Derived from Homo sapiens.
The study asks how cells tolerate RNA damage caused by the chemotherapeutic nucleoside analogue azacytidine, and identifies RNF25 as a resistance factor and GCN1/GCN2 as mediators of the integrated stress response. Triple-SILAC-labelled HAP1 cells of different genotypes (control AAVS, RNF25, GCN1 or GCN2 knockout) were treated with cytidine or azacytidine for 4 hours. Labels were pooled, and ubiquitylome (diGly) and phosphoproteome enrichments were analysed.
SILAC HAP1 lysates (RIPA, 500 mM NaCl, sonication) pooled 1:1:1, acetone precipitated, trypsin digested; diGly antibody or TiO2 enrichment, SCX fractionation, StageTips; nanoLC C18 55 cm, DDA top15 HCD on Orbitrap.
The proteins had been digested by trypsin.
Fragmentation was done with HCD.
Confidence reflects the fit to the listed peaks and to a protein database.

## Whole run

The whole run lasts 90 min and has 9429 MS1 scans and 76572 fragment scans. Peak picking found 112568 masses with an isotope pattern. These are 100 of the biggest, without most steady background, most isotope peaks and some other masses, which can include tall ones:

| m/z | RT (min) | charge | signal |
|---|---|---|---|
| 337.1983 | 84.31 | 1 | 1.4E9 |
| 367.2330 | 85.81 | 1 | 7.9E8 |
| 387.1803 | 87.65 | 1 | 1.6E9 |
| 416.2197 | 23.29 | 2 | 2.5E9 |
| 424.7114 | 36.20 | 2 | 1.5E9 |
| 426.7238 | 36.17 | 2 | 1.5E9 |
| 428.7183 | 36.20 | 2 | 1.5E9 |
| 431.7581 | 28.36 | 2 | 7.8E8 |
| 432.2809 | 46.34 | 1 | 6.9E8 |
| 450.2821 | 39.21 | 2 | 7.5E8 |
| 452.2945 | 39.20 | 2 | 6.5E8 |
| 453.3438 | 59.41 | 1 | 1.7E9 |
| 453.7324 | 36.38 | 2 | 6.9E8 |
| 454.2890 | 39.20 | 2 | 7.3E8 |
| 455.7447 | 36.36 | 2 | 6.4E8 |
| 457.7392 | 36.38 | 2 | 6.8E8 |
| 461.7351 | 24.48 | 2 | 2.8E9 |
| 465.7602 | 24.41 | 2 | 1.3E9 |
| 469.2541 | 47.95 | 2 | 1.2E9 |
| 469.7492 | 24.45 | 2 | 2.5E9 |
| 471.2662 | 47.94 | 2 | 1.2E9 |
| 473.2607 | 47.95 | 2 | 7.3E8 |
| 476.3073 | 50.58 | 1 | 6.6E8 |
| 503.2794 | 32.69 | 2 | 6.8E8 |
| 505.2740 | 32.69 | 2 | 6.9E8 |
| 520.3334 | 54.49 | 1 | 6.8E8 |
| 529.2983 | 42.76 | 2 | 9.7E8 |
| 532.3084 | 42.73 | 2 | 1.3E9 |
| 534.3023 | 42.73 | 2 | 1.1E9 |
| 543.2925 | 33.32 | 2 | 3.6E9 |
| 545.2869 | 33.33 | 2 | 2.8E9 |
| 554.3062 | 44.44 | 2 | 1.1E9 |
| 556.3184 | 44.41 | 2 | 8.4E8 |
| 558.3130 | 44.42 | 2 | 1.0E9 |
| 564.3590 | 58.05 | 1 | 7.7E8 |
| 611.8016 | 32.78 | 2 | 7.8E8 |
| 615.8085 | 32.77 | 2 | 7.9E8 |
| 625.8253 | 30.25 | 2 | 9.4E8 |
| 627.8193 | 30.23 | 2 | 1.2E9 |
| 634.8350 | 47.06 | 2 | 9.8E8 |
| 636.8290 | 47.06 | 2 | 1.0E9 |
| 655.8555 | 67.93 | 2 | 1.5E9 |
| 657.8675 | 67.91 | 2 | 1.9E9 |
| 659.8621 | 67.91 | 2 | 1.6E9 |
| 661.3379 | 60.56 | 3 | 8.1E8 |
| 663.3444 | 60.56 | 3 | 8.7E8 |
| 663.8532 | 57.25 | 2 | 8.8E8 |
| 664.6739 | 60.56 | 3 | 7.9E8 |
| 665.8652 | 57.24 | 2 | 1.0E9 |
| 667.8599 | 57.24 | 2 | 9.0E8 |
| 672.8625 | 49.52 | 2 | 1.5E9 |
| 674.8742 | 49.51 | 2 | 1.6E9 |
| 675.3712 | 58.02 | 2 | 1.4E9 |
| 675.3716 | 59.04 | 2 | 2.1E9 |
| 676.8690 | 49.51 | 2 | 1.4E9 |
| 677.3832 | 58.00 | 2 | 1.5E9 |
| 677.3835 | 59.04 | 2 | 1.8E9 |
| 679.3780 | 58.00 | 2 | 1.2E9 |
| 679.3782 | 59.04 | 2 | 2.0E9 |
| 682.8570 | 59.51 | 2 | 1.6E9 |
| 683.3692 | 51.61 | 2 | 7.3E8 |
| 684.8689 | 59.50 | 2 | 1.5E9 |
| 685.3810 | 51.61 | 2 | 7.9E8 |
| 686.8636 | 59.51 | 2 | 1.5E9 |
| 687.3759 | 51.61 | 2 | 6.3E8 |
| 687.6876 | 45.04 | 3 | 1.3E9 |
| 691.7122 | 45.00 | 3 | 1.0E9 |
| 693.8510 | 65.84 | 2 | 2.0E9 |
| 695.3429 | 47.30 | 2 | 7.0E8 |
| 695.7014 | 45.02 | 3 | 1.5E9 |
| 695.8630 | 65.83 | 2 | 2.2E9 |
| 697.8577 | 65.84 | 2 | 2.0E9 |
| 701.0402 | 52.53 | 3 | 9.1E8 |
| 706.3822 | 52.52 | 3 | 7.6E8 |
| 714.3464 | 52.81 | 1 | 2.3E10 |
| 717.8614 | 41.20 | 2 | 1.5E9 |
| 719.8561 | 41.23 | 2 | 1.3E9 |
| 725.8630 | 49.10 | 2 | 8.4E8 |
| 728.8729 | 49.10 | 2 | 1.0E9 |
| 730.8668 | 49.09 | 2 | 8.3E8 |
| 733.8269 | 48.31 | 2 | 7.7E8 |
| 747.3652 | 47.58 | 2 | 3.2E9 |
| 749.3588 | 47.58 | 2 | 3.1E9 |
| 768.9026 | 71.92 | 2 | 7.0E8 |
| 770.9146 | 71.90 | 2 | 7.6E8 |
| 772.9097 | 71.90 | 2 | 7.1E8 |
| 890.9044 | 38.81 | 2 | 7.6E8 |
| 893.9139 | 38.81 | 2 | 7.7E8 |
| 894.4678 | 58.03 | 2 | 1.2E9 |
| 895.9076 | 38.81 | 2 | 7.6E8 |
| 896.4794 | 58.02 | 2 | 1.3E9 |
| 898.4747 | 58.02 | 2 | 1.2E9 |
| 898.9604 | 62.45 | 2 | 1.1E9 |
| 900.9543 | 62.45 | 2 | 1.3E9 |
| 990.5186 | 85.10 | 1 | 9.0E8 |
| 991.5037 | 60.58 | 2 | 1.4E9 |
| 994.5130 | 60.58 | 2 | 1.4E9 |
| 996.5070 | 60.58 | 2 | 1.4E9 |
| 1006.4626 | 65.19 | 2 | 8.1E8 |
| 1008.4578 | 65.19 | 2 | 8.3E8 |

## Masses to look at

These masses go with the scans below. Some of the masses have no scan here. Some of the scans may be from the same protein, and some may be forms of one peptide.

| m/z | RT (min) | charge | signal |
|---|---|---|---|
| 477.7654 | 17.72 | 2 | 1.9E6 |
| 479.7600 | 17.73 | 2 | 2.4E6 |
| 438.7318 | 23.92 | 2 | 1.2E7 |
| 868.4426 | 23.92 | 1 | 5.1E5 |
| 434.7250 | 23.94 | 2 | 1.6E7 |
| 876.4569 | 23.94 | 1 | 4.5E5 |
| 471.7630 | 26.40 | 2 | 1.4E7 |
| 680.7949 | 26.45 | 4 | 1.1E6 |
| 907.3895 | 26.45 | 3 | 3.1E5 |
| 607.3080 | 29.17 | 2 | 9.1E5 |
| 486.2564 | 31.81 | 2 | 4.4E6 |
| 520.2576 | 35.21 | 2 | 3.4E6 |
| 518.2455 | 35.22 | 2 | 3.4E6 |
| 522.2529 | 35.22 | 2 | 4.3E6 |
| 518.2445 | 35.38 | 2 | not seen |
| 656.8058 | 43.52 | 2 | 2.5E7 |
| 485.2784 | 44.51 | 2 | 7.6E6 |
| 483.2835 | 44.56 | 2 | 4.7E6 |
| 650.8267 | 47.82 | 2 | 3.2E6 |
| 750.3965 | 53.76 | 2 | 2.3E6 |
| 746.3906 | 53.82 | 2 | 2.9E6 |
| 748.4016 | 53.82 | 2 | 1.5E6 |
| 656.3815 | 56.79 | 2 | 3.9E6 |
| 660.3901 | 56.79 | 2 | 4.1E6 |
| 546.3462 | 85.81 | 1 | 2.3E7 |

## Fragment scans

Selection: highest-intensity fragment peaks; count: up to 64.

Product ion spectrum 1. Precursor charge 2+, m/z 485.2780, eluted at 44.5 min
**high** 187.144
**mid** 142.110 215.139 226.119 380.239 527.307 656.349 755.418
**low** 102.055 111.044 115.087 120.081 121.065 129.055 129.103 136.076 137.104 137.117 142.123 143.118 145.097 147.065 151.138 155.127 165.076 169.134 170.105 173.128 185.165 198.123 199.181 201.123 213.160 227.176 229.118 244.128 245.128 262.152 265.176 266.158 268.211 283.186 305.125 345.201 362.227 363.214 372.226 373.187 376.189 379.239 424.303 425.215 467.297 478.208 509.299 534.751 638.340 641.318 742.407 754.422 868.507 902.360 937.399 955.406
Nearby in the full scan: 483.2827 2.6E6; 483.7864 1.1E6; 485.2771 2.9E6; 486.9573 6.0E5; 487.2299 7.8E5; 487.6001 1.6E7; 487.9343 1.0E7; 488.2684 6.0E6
ID: TLVEFPQK[Label:13C(6)15N(2)]
Match probability: 0.99
From: Isoform 2 of NADH dehydrogenase [ubiquinone] flavoprotein 3, mitochondrial (NDUFV3, P56181-2)
Fragment annotation:
187.144	a2
380.239	y3
755.418	y6
215.139	b2
527.307	y4
226.119	int(PQ)
656.349	y5
229.118	int(VE)
155.127	y1
638.340	y5-H2O
120.081	immonium F
185.165	int(LV-CO)
201.123	int(VE-CO)
137.117	y1-H2O
283.186	y2
362.227	y3-H2O
266.158	y2-NH3
102.055	immonium E
363.214	y3-NH3
198.123	int(PQ-CO)
509.299	y4-H2O
376.189	int(VEF)
868.507	y7
213.160	int(LV)
265.176	y2-H2O
245.128	int(FP)
373.187	int(FPQ)

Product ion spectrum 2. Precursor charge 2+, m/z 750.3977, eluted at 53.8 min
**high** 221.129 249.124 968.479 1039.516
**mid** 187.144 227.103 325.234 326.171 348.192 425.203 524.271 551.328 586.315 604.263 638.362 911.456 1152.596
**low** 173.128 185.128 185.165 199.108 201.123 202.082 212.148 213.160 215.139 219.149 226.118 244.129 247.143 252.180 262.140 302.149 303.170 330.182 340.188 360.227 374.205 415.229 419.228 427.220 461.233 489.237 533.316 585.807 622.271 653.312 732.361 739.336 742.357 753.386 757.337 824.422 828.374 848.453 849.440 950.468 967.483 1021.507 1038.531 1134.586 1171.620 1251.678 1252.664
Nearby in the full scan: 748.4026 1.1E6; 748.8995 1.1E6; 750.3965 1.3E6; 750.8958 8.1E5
ID: TFVLAGSADSPELGK[Label:13C(6)15N(2)]
Match probability: 0.99
From: Synemin (SYNM, O15061)
Fragment annotation:
249.124	b2
221.129	a2
968.479	y10
1039.516	y11
348.192	b3
227.103	int(PE)
551.328	y5
1152.596	y12
638.362	y6
911.456	y9
325.234	y3
824.422	y8
185.165	int(VL-CO)
753.386	y7
1251.678	y13
212.148	y2
199.108	int(PE-CO)
213.160	int(VL)
950.468	y10-H2O
340.188	int(PEL)
1021.507	y11-H2O
185.128	int(LA)
247.143	int(FV)
330.182	b3-H2O
427.220	int(SPEL)
1134.586	y12-H2O
360.227	int(FVL)
219.149	int(FV-CO)
533.316	y5-H2O

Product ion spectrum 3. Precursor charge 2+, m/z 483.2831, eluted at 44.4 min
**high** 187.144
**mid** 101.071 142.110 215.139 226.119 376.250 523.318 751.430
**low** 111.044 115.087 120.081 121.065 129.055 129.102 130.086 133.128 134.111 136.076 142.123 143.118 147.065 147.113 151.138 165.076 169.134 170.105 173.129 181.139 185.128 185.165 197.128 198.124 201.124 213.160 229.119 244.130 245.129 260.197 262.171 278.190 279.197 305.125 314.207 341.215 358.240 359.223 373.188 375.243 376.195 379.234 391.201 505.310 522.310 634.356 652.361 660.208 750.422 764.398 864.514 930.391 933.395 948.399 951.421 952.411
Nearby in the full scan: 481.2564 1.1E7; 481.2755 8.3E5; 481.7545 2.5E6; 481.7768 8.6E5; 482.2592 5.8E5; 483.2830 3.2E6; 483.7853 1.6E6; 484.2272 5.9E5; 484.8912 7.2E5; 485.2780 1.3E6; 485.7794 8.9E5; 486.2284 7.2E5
Relative to scan 1, the neutral mass is about 3.99 Da lighter. Shared peaks include that scan's b2. Shifted by that mass: that scan's y1 to 151.138, y2 to 279.197, y3 to 376.250, y4 to 523.318, y5 to 652.361.
ID: TLVEFPQK[Label:2H(4)]
Match probability: 0.99
From: Isoform 2 of NADH dehydrogenase [ubiquinone] flavoprotein 3, mitochondrial (NDUFV3, P56181-2)
Fragment annotation:
187.144	a2
376.250	y3
751.430	y6
215.139	b2
523.318	y4
226.119	int(PQ)
101.071	immonium Q
652.361	y5
229.119	int(VE)
120.081	immonium F
151.138	y1
185.165	int(LV-CO)
634.356	y5-H2O
279.197	y2
201.124	int(VE-CO)
358.240	y3-H2O
262.171	y2-NH3
133.128	y1-H2O
359.223	y3-NH3
134.111	y1-NH3
213.160	int(LV)
198.124	int(PQ-CO)
314.207	b3
505.310	y4-H2O
864.514	y7
373.188	int(FPQ)
197.128	b2-H2O
245.129	int(FP)

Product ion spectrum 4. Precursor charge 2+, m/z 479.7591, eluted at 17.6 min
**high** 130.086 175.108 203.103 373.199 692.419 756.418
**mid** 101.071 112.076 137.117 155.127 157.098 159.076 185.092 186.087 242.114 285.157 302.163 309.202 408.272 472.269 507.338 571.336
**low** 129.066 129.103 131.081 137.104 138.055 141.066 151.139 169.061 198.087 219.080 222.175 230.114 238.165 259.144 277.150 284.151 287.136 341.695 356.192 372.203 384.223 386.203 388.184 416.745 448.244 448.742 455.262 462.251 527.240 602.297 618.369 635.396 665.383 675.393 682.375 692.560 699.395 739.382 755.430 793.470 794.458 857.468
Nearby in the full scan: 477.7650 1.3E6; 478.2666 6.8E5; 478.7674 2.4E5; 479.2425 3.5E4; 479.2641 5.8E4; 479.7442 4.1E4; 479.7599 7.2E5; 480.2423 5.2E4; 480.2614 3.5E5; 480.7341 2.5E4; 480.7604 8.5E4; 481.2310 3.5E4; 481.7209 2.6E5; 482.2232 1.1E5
ID: TTGQVVAM[Oxidation]K[Label:13C(6)15N(2)]
Match probability: 0.99
From: Cyclin-dependent kinase 1 (CDK1, P06493)
Fragment annotation:
175.108	a2
203.103	b2
692.419	y7-CH4SO
756.418	y7
373.199	y3
472.269	y4
571.336	y5
185.092	b2-H2O
302.163	y2
408.272	y4-CH4SO
309.202	y3-CH4SO
186.087	int(GQ)
285.157	int(GQV)
507.338	y5-CH4SO
137.117	y1-H2O
159.076	int(TG)
242.114	b3-H2O
155.127	y1
101.071	immonium Q
699.395	y6
635.396	y6-CH4SO
857.468	y8
219.080	int(AM[Oxidation])
682.375	y6-NH3
287.136	int(TGQ)
793.470	y8-CH4SO
384.223	int(GQVV)
284.151	y2-H2O
238.165	y2-CH4SO
388.184	b4
131.081	int(TG-CO)
141.066	int(TG-H2O)
386.203	int(TGQV)

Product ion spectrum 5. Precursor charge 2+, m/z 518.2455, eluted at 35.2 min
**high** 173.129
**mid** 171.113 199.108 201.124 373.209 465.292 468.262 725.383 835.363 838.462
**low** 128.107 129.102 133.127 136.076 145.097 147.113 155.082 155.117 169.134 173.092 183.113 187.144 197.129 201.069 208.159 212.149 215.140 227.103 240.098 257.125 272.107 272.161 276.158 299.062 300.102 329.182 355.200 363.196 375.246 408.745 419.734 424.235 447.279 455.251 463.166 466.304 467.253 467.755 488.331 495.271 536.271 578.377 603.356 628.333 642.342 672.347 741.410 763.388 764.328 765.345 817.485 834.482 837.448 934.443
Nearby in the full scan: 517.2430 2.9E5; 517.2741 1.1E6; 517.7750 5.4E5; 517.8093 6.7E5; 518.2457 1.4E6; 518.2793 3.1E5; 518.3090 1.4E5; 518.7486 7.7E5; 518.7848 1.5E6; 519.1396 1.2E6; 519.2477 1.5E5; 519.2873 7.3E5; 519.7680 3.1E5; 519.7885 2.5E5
ID: TVAC[+125.0477]YPEK
Match probability: 0.90
From: Sestrin-2 (SESN2, P58004)
Fragment annotation:
173.129	a2
373.209	y3
835.363	y6
171.113	int(VA)
201.124	b2
199.108	int(PE-CO)
536.271	y4
129.102	y1-H2O
227.103	int(PE)
147.113	y1
300.102	int(AC[+125.0477])
764.328	y5
136.076	immonium Y
355.200	y3-H2O
276.158	y2
934.443	y7
463.166	int(AC[+125.0477]Y)
183.113	b2-H2O
272.161	b3
272.107	int(AC[+125.0477]-CO)

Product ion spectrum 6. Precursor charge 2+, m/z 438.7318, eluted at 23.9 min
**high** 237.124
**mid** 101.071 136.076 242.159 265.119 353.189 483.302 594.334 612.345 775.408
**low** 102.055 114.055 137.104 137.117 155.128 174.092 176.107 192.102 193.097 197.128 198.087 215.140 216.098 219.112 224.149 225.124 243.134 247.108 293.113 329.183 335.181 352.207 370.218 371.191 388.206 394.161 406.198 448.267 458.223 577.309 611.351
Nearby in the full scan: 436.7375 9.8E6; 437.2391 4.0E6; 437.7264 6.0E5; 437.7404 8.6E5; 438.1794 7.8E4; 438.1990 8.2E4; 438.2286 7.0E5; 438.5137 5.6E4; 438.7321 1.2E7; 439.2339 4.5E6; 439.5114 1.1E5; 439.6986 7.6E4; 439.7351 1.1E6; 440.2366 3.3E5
ID: TYELQSK[Label:13C(6)15N(2)]
Match probability: 0.99
From: Trimethylguanosine synthase (TGS1, Q96RS0)
Fragment annotation:
237.124	a2
612.345	y5
136.076	immonium Y
101.071	immonium Q
242.159	y2
483.302	y4
265.119	b2
353.189	y3-NH3
594.334	y5-H2O
775.408	y6
370.218	y3
352.207	y3-H2O
293.113	int(YE)
137.117	y1-H2O
371.191	int(ELQ)
225.124	int(EL-H2O)
155.128	y1
215.140	int(EL-CO)
224.149	y2-H2O
216.098	int(QS)
243.134	int(EL)
247.108	b2-H2O
458.223	int(ELQS)
329.183	int(LQS)
388.206	y6 2+
198.087	int(QS-H2O)
102.055	immonium E
406.198	int(YEL)
394.161	b3

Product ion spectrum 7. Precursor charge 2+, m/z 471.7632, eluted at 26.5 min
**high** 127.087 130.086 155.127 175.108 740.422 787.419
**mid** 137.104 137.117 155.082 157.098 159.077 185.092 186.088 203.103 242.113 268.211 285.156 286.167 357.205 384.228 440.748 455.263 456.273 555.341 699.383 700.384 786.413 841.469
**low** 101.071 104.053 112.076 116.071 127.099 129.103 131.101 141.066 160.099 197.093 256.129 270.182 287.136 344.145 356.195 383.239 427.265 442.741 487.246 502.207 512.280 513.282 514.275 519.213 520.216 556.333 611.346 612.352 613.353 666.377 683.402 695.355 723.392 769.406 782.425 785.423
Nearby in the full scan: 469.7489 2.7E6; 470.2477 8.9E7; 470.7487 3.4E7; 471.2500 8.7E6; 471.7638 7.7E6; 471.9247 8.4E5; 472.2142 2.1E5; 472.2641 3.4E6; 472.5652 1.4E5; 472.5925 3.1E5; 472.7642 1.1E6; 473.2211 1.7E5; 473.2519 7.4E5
Against scan 4, this peptide measures about 15.99 Da lighter. The peaks in common include scan 4's b2 and y1. Shifted by that mass: that scan's y2 to 286.167, y3 to 357.205, y4 to 456.273, y5 to 555.341, y6 to 683.402.
ID: TTGQVVAMK[Label:13C(6)15N(2)]
Match probability: 0.99
From: Cyclin-dependent kinase 1 (CDK1, P06493)
Fragment annotation:
740.422	y7
175.108	a2
155.127	y1
203.103	b2
357.205	y3
137.117	y1-H2O
456.273	y4
555.341	y5
286.167	y2
285.156	int(GQV)
185.092	b2-H2O
242.113	b3-H2O
841.469	y8
101.071	immonium Q
683.402	y6
287.136	int(TGQ)
104.053	immonium M
723.392	y7-NH3
270.182	int(VVA)
666.377	y6-NH3
487.246	b5

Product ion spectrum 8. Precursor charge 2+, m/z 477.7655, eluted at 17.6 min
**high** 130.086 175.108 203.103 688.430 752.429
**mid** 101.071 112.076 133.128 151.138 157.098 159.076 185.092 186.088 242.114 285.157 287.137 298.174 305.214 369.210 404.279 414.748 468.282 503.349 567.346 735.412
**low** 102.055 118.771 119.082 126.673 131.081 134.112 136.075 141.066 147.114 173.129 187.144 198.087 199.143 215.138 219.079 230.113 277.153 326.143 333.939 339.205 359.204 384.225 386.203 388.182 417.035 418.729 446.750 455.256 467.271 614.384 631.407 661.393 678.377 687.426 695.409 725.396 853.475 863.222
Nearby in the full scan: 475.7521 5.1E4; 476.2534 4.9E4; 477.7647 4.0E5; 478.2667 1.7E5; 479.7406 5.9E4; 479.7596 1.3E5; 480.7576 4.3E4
Compared with scan 4, this peptide measures about 3.99 Da lighter. Recurring here: that scan's b2 and b4. Moved by the same mass: scan 4's y1 to 151.138, y2 to 298.174, y3 to 369.210, y4 to 468.282, y5 to 567.346.
ID: TTGQVVAM[Oxidation]K[Label:2H(4)]
Match probability: 0.99
From: Cyclin-dependent kinase 1 (CDK1, P06493)
Fragment annotation:
175.108	a2
752.429	y7
203.103	b2
688.430	y7-CH4SO
369.210	y3
567.346	y5
468.282	y4
298.174	y2
186.088	int(GQ)
503.349	y5-CH4SO
404.279	y4-CH4SO
159.076	int(TG)
185.092	b2-H2O
285.157	int(GQV)
305.214	y3-CH4SO
151.138	y1
101.071	immonium Q
242.114	b3-H2O
133.128	y1-H2O
287.137	int(TGQ)
678.377	y6-NH3
853.475	y8
384.225	int(GQVV)
219.079	int(AM[Oxidation])
141.066	int(TG-H2O)
388.182	b4
631.407	y6-CH4SO
134.112	y1-NH3
418.729	y8-NH3 2+
131.081	int(TG-CO)
695.409	y6
199.143	int(VV)
386.203	int(TGQV)

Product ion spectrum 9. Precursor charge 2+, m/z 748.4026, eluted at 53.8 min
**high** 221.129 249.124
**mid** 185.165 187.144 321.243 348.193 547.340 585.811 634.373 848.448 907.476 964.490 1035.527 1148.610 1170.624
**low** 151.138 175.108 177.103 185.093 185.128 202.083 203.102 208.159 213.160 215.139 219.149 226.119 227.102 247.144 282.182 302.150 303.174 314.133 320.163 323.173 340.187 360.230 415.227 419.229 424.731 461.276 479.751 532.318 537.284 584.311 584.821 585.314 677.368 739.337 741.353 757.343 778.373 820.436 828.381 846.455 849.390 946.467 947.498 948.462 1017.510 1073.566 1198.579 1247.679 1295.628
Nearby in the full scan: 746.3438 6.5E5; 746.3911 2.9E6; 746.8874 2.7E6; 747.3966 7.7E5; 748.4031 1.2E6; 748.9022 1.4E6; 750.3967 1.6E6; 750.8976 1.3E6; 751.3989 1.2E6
Against scan 2, this peptide measures about 3.99 Da lighter. Shared peaks include that scan's b2 and b3. Moved by the same mass: scan 2's y2 to 208.159, y3 to 321.243, y5 to 547.340, y6 to 634.373, y8 to 820.436.
ID: TFVLAGSADSPELGK[Label:2H(4)]
Match probability: 0.99
From: Synemin (SYNM, O15061)
Fragment annotation:
249.124	b2
221.129	a2
348.193	b3
964.490	y10
1035.527	y11
547.340	y5
1148.610	y12
634.373	y6
185.165	int(VL-CO)
907.476	y9
321.243	y3
208.159	y2
213.160	int(VL)
1247.679	y13
820.436	y8
227.102	int(PE)
340.187	int(PEL)
185.128	int(LA)
247.144	int(FV)
461.276	b4
185.093	int(SP)
219.149	int(FV-CO)
1017.510	y11-H2O
151.138	y1
532.318	b5
314.133	int(SPE)
360.230	int(FVL)

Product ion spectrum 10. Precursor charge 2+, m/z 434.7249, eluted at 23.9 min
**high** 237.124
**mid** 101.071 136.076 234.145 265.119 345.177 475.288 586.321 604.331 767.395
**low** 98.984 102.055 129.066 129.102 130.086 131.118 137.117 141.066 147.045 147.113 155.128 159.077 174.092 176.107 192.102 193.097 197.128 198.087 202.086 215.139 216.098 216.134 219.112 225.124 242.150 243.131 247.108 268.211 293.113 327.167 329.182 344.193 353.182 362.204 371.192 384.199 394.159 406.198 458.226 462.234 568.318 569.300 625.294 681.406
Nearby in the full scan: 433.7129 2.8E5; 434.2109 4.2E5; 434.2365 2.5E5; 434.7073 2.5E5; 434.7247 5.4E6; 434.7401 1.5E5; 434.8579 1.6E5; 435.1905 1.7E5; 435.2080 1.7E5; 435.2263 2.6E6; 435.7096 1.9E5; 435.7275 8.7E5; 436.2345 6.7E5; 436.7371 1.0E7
Against scan 6, the neutral mass is about 8.01 Da lighter. Shared peaks include that scan's b2 and b3. Shifted by that mass: scan 6's y1 to 147.113, y2 to 234.145, y3 to 362.204, y4 to 475.288, y5 to 604.331.
ID: TYELQSK
Match probability: 0.99
From: Trimethylguanosine synthase (TGS1, Q96RS0)
Fragment annotation:
237.124	a2
604.331	y5
136.076	immonium Y
101.071	immonium Q
475.288	y4
234.145	y2
586.321	y5-H2O
265.119	b2
767.395	y6
345.177	y3-NH3
362.204	y3
344.193	y3-H2O
293.113	int(YE)
129.102	y1-H2O
353.182	int(ELQ-H2O)
242.150	int(LQ)
147.113	y1
371.192	int(ELQ)
216.134	y2-H2O
102.055	immonium E
216.098	int(QS)
384.199	y6 2+
394.159	b3
130.086	y1-NH3
247.108	b2-H2O
198.087	int(QS-H2O)
406.198	int(YEL)
458.226	int(ELQS)
329.182	int(LQS)

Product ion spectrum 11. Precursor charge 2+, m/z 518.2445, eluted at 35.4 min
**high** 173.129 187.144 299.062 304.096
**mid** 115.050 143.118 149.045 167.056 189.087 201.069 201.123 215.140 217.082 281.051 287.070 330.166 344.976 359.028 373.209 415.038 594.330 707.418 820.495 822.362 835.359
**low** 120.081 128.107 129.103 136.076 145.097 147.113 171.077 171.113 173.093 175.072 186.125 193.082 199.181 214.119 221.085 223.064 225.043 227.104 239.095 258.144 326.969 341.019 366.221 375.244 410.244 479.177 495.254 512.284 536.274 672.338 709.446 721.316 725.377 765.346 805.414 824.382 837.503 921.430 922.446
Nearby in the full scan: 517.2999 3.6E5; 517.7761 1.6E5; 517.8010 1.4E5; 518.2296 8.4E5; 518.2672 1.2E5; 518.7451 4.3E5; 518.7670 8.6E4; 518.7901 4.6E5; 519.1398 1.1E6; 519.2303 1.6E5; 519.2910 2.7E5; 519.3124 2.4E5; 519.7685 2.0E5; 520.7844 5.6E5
The same precursor as scan 5 and at about the same time. Shared peaks include scan 5's b2, y1, y3, y4 and y6.
ID: TVAC[+125.0477]YPEK
Match probability: 0.90
From: Sestrin-2 (SESN2, P58004)
Fragment annotation:
173.129	a2
373.209	y3
201.123	b2
835.359	y6
129.103	y1-H2O
136.076	immonium Y
147.113	y1
536.274	y4
258.144	y2-H2O

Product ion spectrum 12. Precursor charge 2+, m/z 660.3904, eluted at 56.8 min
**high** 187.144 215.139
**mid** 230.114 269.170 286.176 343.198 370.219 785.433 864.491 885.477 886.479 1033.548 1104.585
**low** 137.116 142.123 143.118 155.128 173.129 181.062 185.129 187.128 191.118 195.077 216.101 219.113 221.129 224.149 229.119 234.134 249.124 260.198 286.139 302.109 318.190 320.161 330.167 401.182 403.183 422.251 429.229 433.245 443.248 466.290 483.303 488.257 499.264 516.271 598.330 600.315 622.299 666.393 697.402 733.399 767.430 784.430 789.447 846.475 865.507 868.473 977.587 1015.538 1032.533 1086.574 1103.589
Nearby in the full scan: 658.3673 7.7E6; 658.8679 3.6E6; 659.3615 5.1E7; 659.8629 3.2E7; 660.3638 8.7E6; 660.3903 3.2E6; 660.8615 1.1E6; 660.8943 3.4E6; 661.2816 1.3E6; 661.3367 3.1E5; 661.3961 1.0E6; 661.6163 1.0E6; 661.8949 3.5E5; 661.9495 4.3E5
ID: TQLLPTSK[Label:13C(6)15N(2)]PVDL
Match probability: 0.75
From: Rho GTPase-activating protein 11A (ARHGAP11A, Q6P4F7), if the peptide is right
Fragment annotation:
230.114	b2
343.198	b3
864.491	y8
443.248	y4
977.587	y9
229.119	y2-H2O
846.475	y8-H2O
666.393	y6

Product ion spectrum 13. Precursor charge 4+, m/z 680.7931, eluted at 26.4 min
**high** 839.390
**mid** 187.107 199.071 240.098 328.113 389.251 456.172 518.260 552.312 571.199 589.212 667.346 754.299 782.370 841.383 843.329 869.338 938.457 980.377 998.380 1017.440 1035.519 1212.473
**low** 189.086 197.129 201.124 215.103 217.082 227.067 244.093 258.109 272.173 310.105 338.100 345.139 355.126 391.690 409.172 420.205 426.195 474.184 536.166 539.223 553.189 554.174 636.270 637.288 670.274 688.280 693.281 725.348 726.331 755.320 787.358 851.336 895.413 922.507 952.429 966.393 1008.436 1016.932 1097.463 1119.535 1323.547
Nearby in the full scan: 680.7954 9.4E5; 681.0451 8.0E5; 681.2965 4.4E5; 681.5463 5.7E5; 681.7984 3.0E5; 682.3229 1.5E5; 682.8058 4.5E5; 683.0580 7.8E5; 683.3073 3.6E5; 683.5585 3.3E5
ID: ESEQDVEDSQNHTGEPVGDDYK[GG]K
Match probability: 0.98
From: Uncharacterized protein FAM241A (FAM241A, Q8N8J7)
Fragment annotation:
839.390	y6
571.199	b5-H2O
518.260	y8 2+
782.370	y5
187.107	int(DV-CO)
389.251	y2
667.346	y4
199.071	b2-H2O
328.113	b3-H2O
552.312	y3
1035.519	y8
240.098	int(EQ-H2O)
589.212	b5
843.329	b15 2+
456.172	b4-H2O
938.457	y7
244.093	int(QD)
345.139	int(SEQ)
952.429	y16 2+
189.086	a2
670.274	b6-H2O
217.082	b2
197.129	int(PV)
391.690	y5 2+
258.109	int(EQ)
688.280	b6
1008.436	y17-NH3 2+
474.184	b4
420.205	y6 2+
215.103	int(DV)
787.358	y13 2+

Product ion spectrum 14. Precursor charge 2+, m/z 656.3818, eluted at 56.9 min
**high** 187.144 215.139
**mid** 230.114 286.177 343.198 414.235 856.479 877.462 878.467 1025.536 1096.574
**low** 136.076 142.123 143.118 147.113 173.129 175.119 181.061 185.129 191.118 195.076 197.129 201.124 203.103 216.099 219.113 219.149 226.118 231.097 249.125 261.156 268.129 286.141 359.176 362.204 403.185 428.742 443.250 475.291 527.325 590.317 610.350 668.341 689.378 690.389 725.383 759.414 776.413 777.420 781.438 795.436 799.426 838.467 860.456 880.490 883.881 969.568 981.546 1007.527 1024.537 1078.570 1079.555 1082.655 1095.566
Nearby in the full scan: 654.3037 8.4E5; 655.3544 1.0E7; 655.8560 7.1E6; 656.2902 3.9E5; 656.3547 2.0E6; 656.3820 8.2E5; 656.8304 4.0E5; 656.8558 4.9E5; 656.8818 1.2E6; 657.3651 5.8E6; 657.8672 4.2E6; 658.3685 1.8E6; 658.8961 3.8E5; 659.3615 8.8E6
ID: TQLLPTSKPVDL
Match probability: 0.90
From: Rho GTPase-activating protein 11A (ARHGAP11A, Q6P4F7)
Fragment annotation:
230.114	b2
343.198	b3
856.479	y8
443.250	y4
969.568	y9
428.742	y8 2+
1082.655	y10
838.467	y8-H2O
Likely interfering peptide: TLAFTSVDLTNK/2 at m/z 655.36, with y1 147.113, b2 215.139, y2 261.156, b3 286.177, y3 362.204, y4 475.291, y5 590.317, y6 689.378, y7 776.413, y8 877.462, y9 1024.537, y10 1095.566

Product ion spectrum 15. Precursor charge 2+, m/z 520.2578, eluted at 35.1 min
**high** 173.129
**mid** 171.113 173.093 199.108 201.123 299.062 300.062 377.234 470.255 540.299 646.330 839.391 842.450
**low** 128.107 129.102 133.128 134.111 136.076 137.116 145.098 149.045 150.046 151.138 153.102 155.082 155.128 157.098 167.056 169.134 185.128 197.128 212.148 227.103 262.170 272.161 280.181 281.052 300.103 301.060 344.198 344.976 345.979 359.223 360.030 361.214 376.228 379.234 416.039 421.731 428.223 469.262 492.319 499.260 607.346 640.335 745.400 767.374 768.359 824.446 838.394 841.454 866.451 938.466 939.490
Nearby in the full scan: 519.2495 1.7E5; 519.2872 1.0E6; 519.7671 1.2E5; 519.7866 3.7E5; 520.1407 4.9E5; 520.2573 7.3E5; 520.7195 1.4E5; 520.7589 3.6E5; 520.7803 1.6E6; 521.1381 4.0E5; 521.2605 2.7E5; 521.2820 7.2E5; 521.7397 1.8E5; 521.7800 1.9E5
Relative to scan 5, this peptide measures about 4.02 Da heavier. Shared peaks include that scan's b2 and b3. Shifted by that mass: that scan's y1 to 151.138, y2 to 280.181, y3 to 377.234, y4 to 540.299, y5 to 768.359.
ID: TVAC[+125.0477]YPEK[+4.0251]
Match probability: 0.90
From: Sestrin-2 (SESN2, P58004)
Fragment annotation:
173.129	a2
377.234	y3
839.391	y6
201.123	b2
540.299	y4
768.359	y5
136.076	immonium Y
151.138	y1
280.181	y2
359.223	y3-H2O
133.128	y1-H2O
938.466	y7
134.111	y1-NH3
262.170	y2-H2O
272.161	b3

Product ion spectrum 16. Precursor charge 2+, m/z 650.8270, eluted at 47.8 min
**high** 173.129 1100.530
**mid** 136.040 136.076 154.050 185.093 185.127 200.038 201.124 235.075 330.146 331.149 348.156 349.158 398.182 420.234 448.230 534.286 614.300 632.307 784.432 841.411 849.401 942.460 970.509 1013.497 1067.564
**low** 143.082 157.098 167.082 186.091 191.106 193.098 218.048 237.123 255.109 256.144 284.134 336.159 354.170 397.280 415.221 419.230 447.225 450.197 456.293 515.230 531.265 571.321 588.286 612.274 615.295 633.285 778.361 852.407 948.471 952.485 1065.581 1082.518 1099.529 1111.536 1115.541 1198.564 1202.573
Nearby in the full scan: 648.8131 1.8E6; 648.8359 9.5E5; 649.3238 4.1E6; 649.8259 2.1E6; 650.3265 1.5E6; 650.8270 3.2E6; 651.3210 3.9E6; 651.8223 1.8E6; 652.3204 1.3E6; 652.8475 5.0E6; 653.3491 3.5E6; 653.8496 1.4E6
ID: TVSATC[+125.0477]TDVLR[+10.0083]
Match probability: 0.90
From: Coiled-coil domain-containing protein 14 (CCDC14, Q49A88)
Fragment annotation:
173.129	a2
1100.530	y9
201.124	b2
942.460	y7
185.127	y1
841.411	y6
1013.497	y8
1082.518	y9-H2O
397.280	y3

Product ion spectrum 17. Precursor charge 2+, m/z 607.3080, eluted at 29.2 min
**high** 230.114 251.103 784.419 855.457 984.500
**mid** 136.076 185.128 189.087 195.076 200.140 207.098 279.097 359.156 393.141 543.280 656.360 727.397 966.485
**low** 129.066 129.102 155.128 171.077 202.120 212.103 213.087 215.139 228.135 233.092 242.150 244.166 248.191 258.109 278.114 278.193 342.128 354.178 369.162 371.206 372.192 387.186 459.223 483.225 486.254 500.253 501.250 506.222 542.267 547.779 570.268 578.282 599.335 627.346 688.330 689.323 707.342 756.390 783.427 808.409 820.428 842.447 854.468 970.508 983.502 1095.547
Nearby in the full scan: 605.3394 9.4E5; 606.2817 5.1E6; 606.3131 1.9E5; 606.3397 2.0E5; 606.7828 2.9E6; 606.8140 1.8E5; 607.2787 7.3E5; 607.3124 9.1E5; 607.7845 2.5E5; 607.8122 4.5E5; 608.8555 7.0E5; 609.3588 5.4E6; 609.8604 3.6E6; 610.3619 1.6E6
ID: TQEAGALGVSDR[Label:13C(6)15N(4)]
Match probability: 0.99
From: Synemin (SYNM, O15061)
Fragment annotation:
984.500	y10
230.114	b2
855.457	y9
784.419	y8
543.280	y5
656.360	y6
185.128	y1
359.156	b3
966.485	y10-H2O
727.397	y7
212.103	b2-H2O
387.186	y3
547.779	y11-H2O 2+
342.128	b3-NH3
202.120	a2
258.109	int(QE)
213.087	b2-NH3
486.254	y4
129.066	int(AG)
242.150	int(GAL)

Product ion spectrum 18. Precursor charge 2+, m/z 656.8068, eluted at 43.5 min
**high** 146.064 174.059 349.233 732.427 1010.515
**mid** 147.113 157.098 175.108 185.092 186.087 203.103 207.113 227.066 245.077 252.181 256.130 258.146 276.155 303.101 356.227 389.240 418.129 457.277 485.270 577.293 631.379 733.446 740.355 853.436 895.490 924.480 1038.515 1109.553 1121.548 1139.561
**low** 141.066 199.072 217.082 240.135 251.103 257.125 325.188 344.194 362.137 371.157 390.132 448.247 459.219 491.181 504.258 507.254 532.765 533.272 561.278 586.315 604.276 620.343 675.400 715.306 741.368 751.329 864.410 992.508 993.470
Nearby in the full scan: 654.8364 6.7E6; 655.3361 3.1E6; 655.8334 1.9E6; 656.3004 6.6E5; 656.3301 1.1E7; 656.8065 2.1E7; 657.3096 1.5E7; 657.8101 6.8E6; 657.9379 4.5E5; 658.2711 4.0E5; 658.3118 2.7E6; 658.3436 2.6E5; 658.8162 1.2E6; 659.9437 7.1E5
ID: [Acetyl]-MEDYTK[GG]IEK
Match probability: 0.99
From: Cyclin-dependent kinase 1 (CDK1, P06493)
Fragment annotation:
146.064	a1
174.059	b1
732.427	y5
1010.515	y7
1139.561	y8
631.379	y4
895.490	y6
245.077	int(ED)
147.113	y1
389.240	y3
276.155	y2
227.066	int(ED-H2O)
418.129	b3
1121.548	y8-H2O
258.146	y2-H2O
303.101	b2
457.277	int(TK[GG]I)
356.227	int(K[GG]I)
485.270	int(K[GG]IE)
217.082	int(ED-CO)
561.278	y8-H2O 2+
620.343	int(YTK[GG]I)
344.194	int(TK[GG])
448.247	y6 2+
390.132	a3
992.508	y7-H2O
507.254	int(YTK[GG])

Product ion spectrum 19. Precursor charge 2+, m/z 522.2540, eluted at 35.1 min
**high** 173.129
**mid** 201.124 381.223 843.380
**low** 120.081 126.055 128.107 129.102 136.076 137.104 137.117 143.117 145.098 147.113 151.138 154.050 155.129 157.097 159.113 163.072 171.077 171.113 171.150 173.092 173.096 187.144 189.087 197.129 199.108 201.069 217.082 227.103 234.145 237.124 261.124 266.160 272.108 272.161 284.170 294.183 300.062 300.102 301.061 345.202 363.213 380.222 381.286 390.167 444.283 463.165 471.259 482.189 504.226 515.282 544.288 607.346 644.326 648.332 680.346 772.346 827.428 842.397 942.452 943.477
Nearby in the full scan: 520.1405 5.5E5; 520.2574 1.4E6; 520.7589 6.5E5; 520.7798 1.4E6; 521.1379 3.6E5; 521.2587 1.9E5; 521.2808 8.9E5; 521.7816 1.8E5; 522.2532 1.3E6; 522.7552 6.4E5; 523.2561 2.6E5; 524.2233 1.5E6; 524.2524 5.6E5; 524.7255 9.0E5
Compared with scan 5, the neutral mass is about 8.02 Da heavier. Shared peaks include that scan's b2 and b3. Shifted by that mass: that scan's y1 to 155.129, y2 to 284.170, y3 to 381.223, y4 to 544.288, y5 to 772.346.
ID: TVAC[+125.0477]YPEK[+8.0142]
Match probability: 0.90
From: Sestrin-2 (SESN2, P58004)
Fragment annotation:
173.129	a2
381.223	y3
843.380	y6
201.124	b2
136.076	immonium Y
544.288	y4
227.103	int(PE)
300.102	int(AC[+125.0477])
155.129	y1
772.346	y5
171.113	int(VA)
199.108	int(PE-CO)
137.117	y1-H2O
284.170	y2
363.213	y3-H2O
463.165	int(AC[+125.0477]Y)
942.452	y7
390.167	int(YPE)
272.108	int(AC[+125.0477]-CO)
266.160	y2-H2O
143.117	int(VA-CO)
272.161	b3
261.124	int(YP)

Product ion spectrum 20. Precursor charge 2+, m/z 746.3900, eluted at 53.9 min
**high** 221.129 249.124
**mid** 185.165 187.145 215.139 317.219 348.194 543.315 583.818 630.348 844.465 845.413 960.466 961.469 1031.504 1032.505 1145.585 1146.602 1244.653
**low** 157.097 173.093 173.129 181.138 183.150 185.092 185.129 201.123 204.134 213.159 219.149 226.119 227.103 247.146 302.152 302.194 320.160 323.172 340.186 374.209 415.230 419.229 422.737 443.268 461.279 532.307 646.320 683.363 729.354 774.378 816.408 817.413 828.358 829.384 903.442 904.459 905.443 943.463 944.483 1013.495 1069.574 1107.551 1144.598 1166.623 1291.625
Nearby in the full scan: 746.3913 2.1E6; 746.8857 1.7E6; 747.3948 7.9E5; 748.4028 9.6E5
Against scan 9, this peptide measures about 4.03 Da lighter. Recurring here: scan 9's b2, b3, b4 and b5. Shifted by that mass: scan 9's y2 to 204.134, y3 to 317.219, y5 to 543.315, y6 to 630.348, y8 to 816.408.
ID: TFVLAGSADSPELGK
Match probability: 0.99
From: Synemin (SYNM, O15061)
Fragment annotation:
249.124	b2
221.129	a2
348.194	b3
960.466	y10
543.315	y5
1031.504	y11
630.348	y6
317.219	y3
185.165	int(VL-CO)
213.159	int(VL)
204.134	y2
1144.598	y12
227.103	int(PE)
461.279	b4
816.408	y8
185.129	int(LA)
185.092	int(SP)
903.442	y9
157.097	int(SP-CO)
219.149	int(FV-CO)
340.186	int(PEL)
247.146	int(FV)
532.307	b5
1013.495	y11-H2O
443.268	b4-H2O

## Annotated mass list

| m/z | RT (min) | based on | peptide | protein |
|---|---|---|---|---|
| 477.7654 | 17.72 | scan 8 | TTGQVVAM[Oxidation]K[Label:2H(4)] | CDK1 |
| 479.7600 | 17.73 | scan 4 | TTGQVVAM[Oxidation]K[Label:13C(6)15N(2)] | CDK1 |
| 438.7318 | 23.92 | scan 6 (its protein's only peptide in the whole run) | TYELQSK[Label:13C(6)15N(2)] | TGS1 (rests on one peptide) |
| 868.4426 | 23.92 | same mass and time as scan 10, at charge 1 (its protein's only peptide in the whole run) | TYELQSK | TGS1 (rests on one peptide) |
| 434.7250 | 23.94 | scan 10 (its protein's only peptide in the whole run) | TYELQSK | TGS1 (rests on one peptide) |
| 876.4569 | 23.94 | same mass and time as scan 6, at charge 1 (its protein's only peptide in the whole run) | TYELQSK[Label:13C(6)15N(2)] | TGS1 (rests on one peptide) |
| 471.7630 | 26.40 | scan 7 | TTGQVVAMK[Label:13C(6)15N(2)] | CDK1 |
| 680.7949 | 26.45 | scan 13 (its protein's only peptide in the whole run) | ESEQDVEDSQNHTGEPVGDDYK[GG]K | FAM241A (rests on one peptide) |
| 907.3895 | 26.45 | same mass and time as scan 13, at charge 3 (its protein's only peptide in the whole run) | ESEQDVEDSQNHTGEPVGDDYK[GG]K | FAM241A (rests on one peptide) |
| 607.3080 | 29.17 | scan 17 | TQEAGALGVSDR[Label:13C(6)15N(4)] | SYNM |
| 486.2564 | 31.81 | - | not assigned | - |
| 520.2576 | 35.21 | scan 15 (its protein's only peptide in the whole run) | TVAC[+125.0477]YPEK[+4.0251] | SESN2 (rests on one peptide) |
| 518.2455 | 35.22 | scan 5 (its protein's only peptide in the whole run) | TVAC[+125.0477]YPEK | SESN2 (rests on one peptide) |
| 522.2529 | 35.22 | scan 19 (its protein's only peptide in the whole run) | TVAC[+125.0477]YPEK[+8.0142] | SESN2 (rests on one peptide) |
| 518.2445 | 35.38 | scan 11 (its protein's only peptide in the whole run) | TVAC[+125.0477]YPEK | SESN2 (rests on one peptide) |
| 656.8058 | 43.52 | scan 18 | [Acetyl]-MEDYTK[GG]IEK | CDK1 |
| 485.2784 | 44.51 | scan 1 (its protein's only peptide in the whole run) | TLVEFPQK[Label:13C(6)15N(2)] | NDUFV3 (rests on one peptide) |
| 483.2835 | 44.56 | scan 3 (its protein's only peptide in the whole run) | TLVEFPQK[Label:2H(4)] | NDUFV3 (rests on one peptide) |
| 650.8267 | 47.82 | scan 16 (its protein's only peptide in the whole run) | TVSATC[+125.0477]TDVLR[+10.0083] | CCDC14 (rests on one peptide) |
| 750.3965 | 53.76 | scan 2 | TFVLAGSADSPELGK[Label:13C(6)15N(2)] | SYNM |
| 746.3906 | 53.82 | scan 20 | TFVLAGSADSPELGK | SYNM |
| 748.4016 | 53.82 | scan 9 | TFVLAGSADSPELGK[Label:2H(4)] | SYNM |
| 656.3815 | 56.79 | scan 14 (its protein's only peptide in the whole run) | TQLLPTSKPVDL | ARHGAP11A (rests on one peptide) |
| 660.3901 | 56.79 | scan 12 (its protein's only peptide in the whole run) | TQLLPTSK[Label:13C(6)15N(2)]PVDL (uncertain) | ARHGAP11A, if the peptide is right (rests on one peptide) |
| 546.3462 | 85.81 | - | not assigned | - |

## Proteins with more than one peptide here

- Scans 2, 9, 17 and 20: 2 peptides of Synemin (SYNM, O15061). These scans cover residues 1426-1440 and 1476-1487 of its 1565 residues.
- Scans 4, 7, 8 and 18: 2 peptides of Cyclin-dependent kinase 1 (CDK1, P06493). These scans cover residues 1-9 and 25-33 of its 297 residues.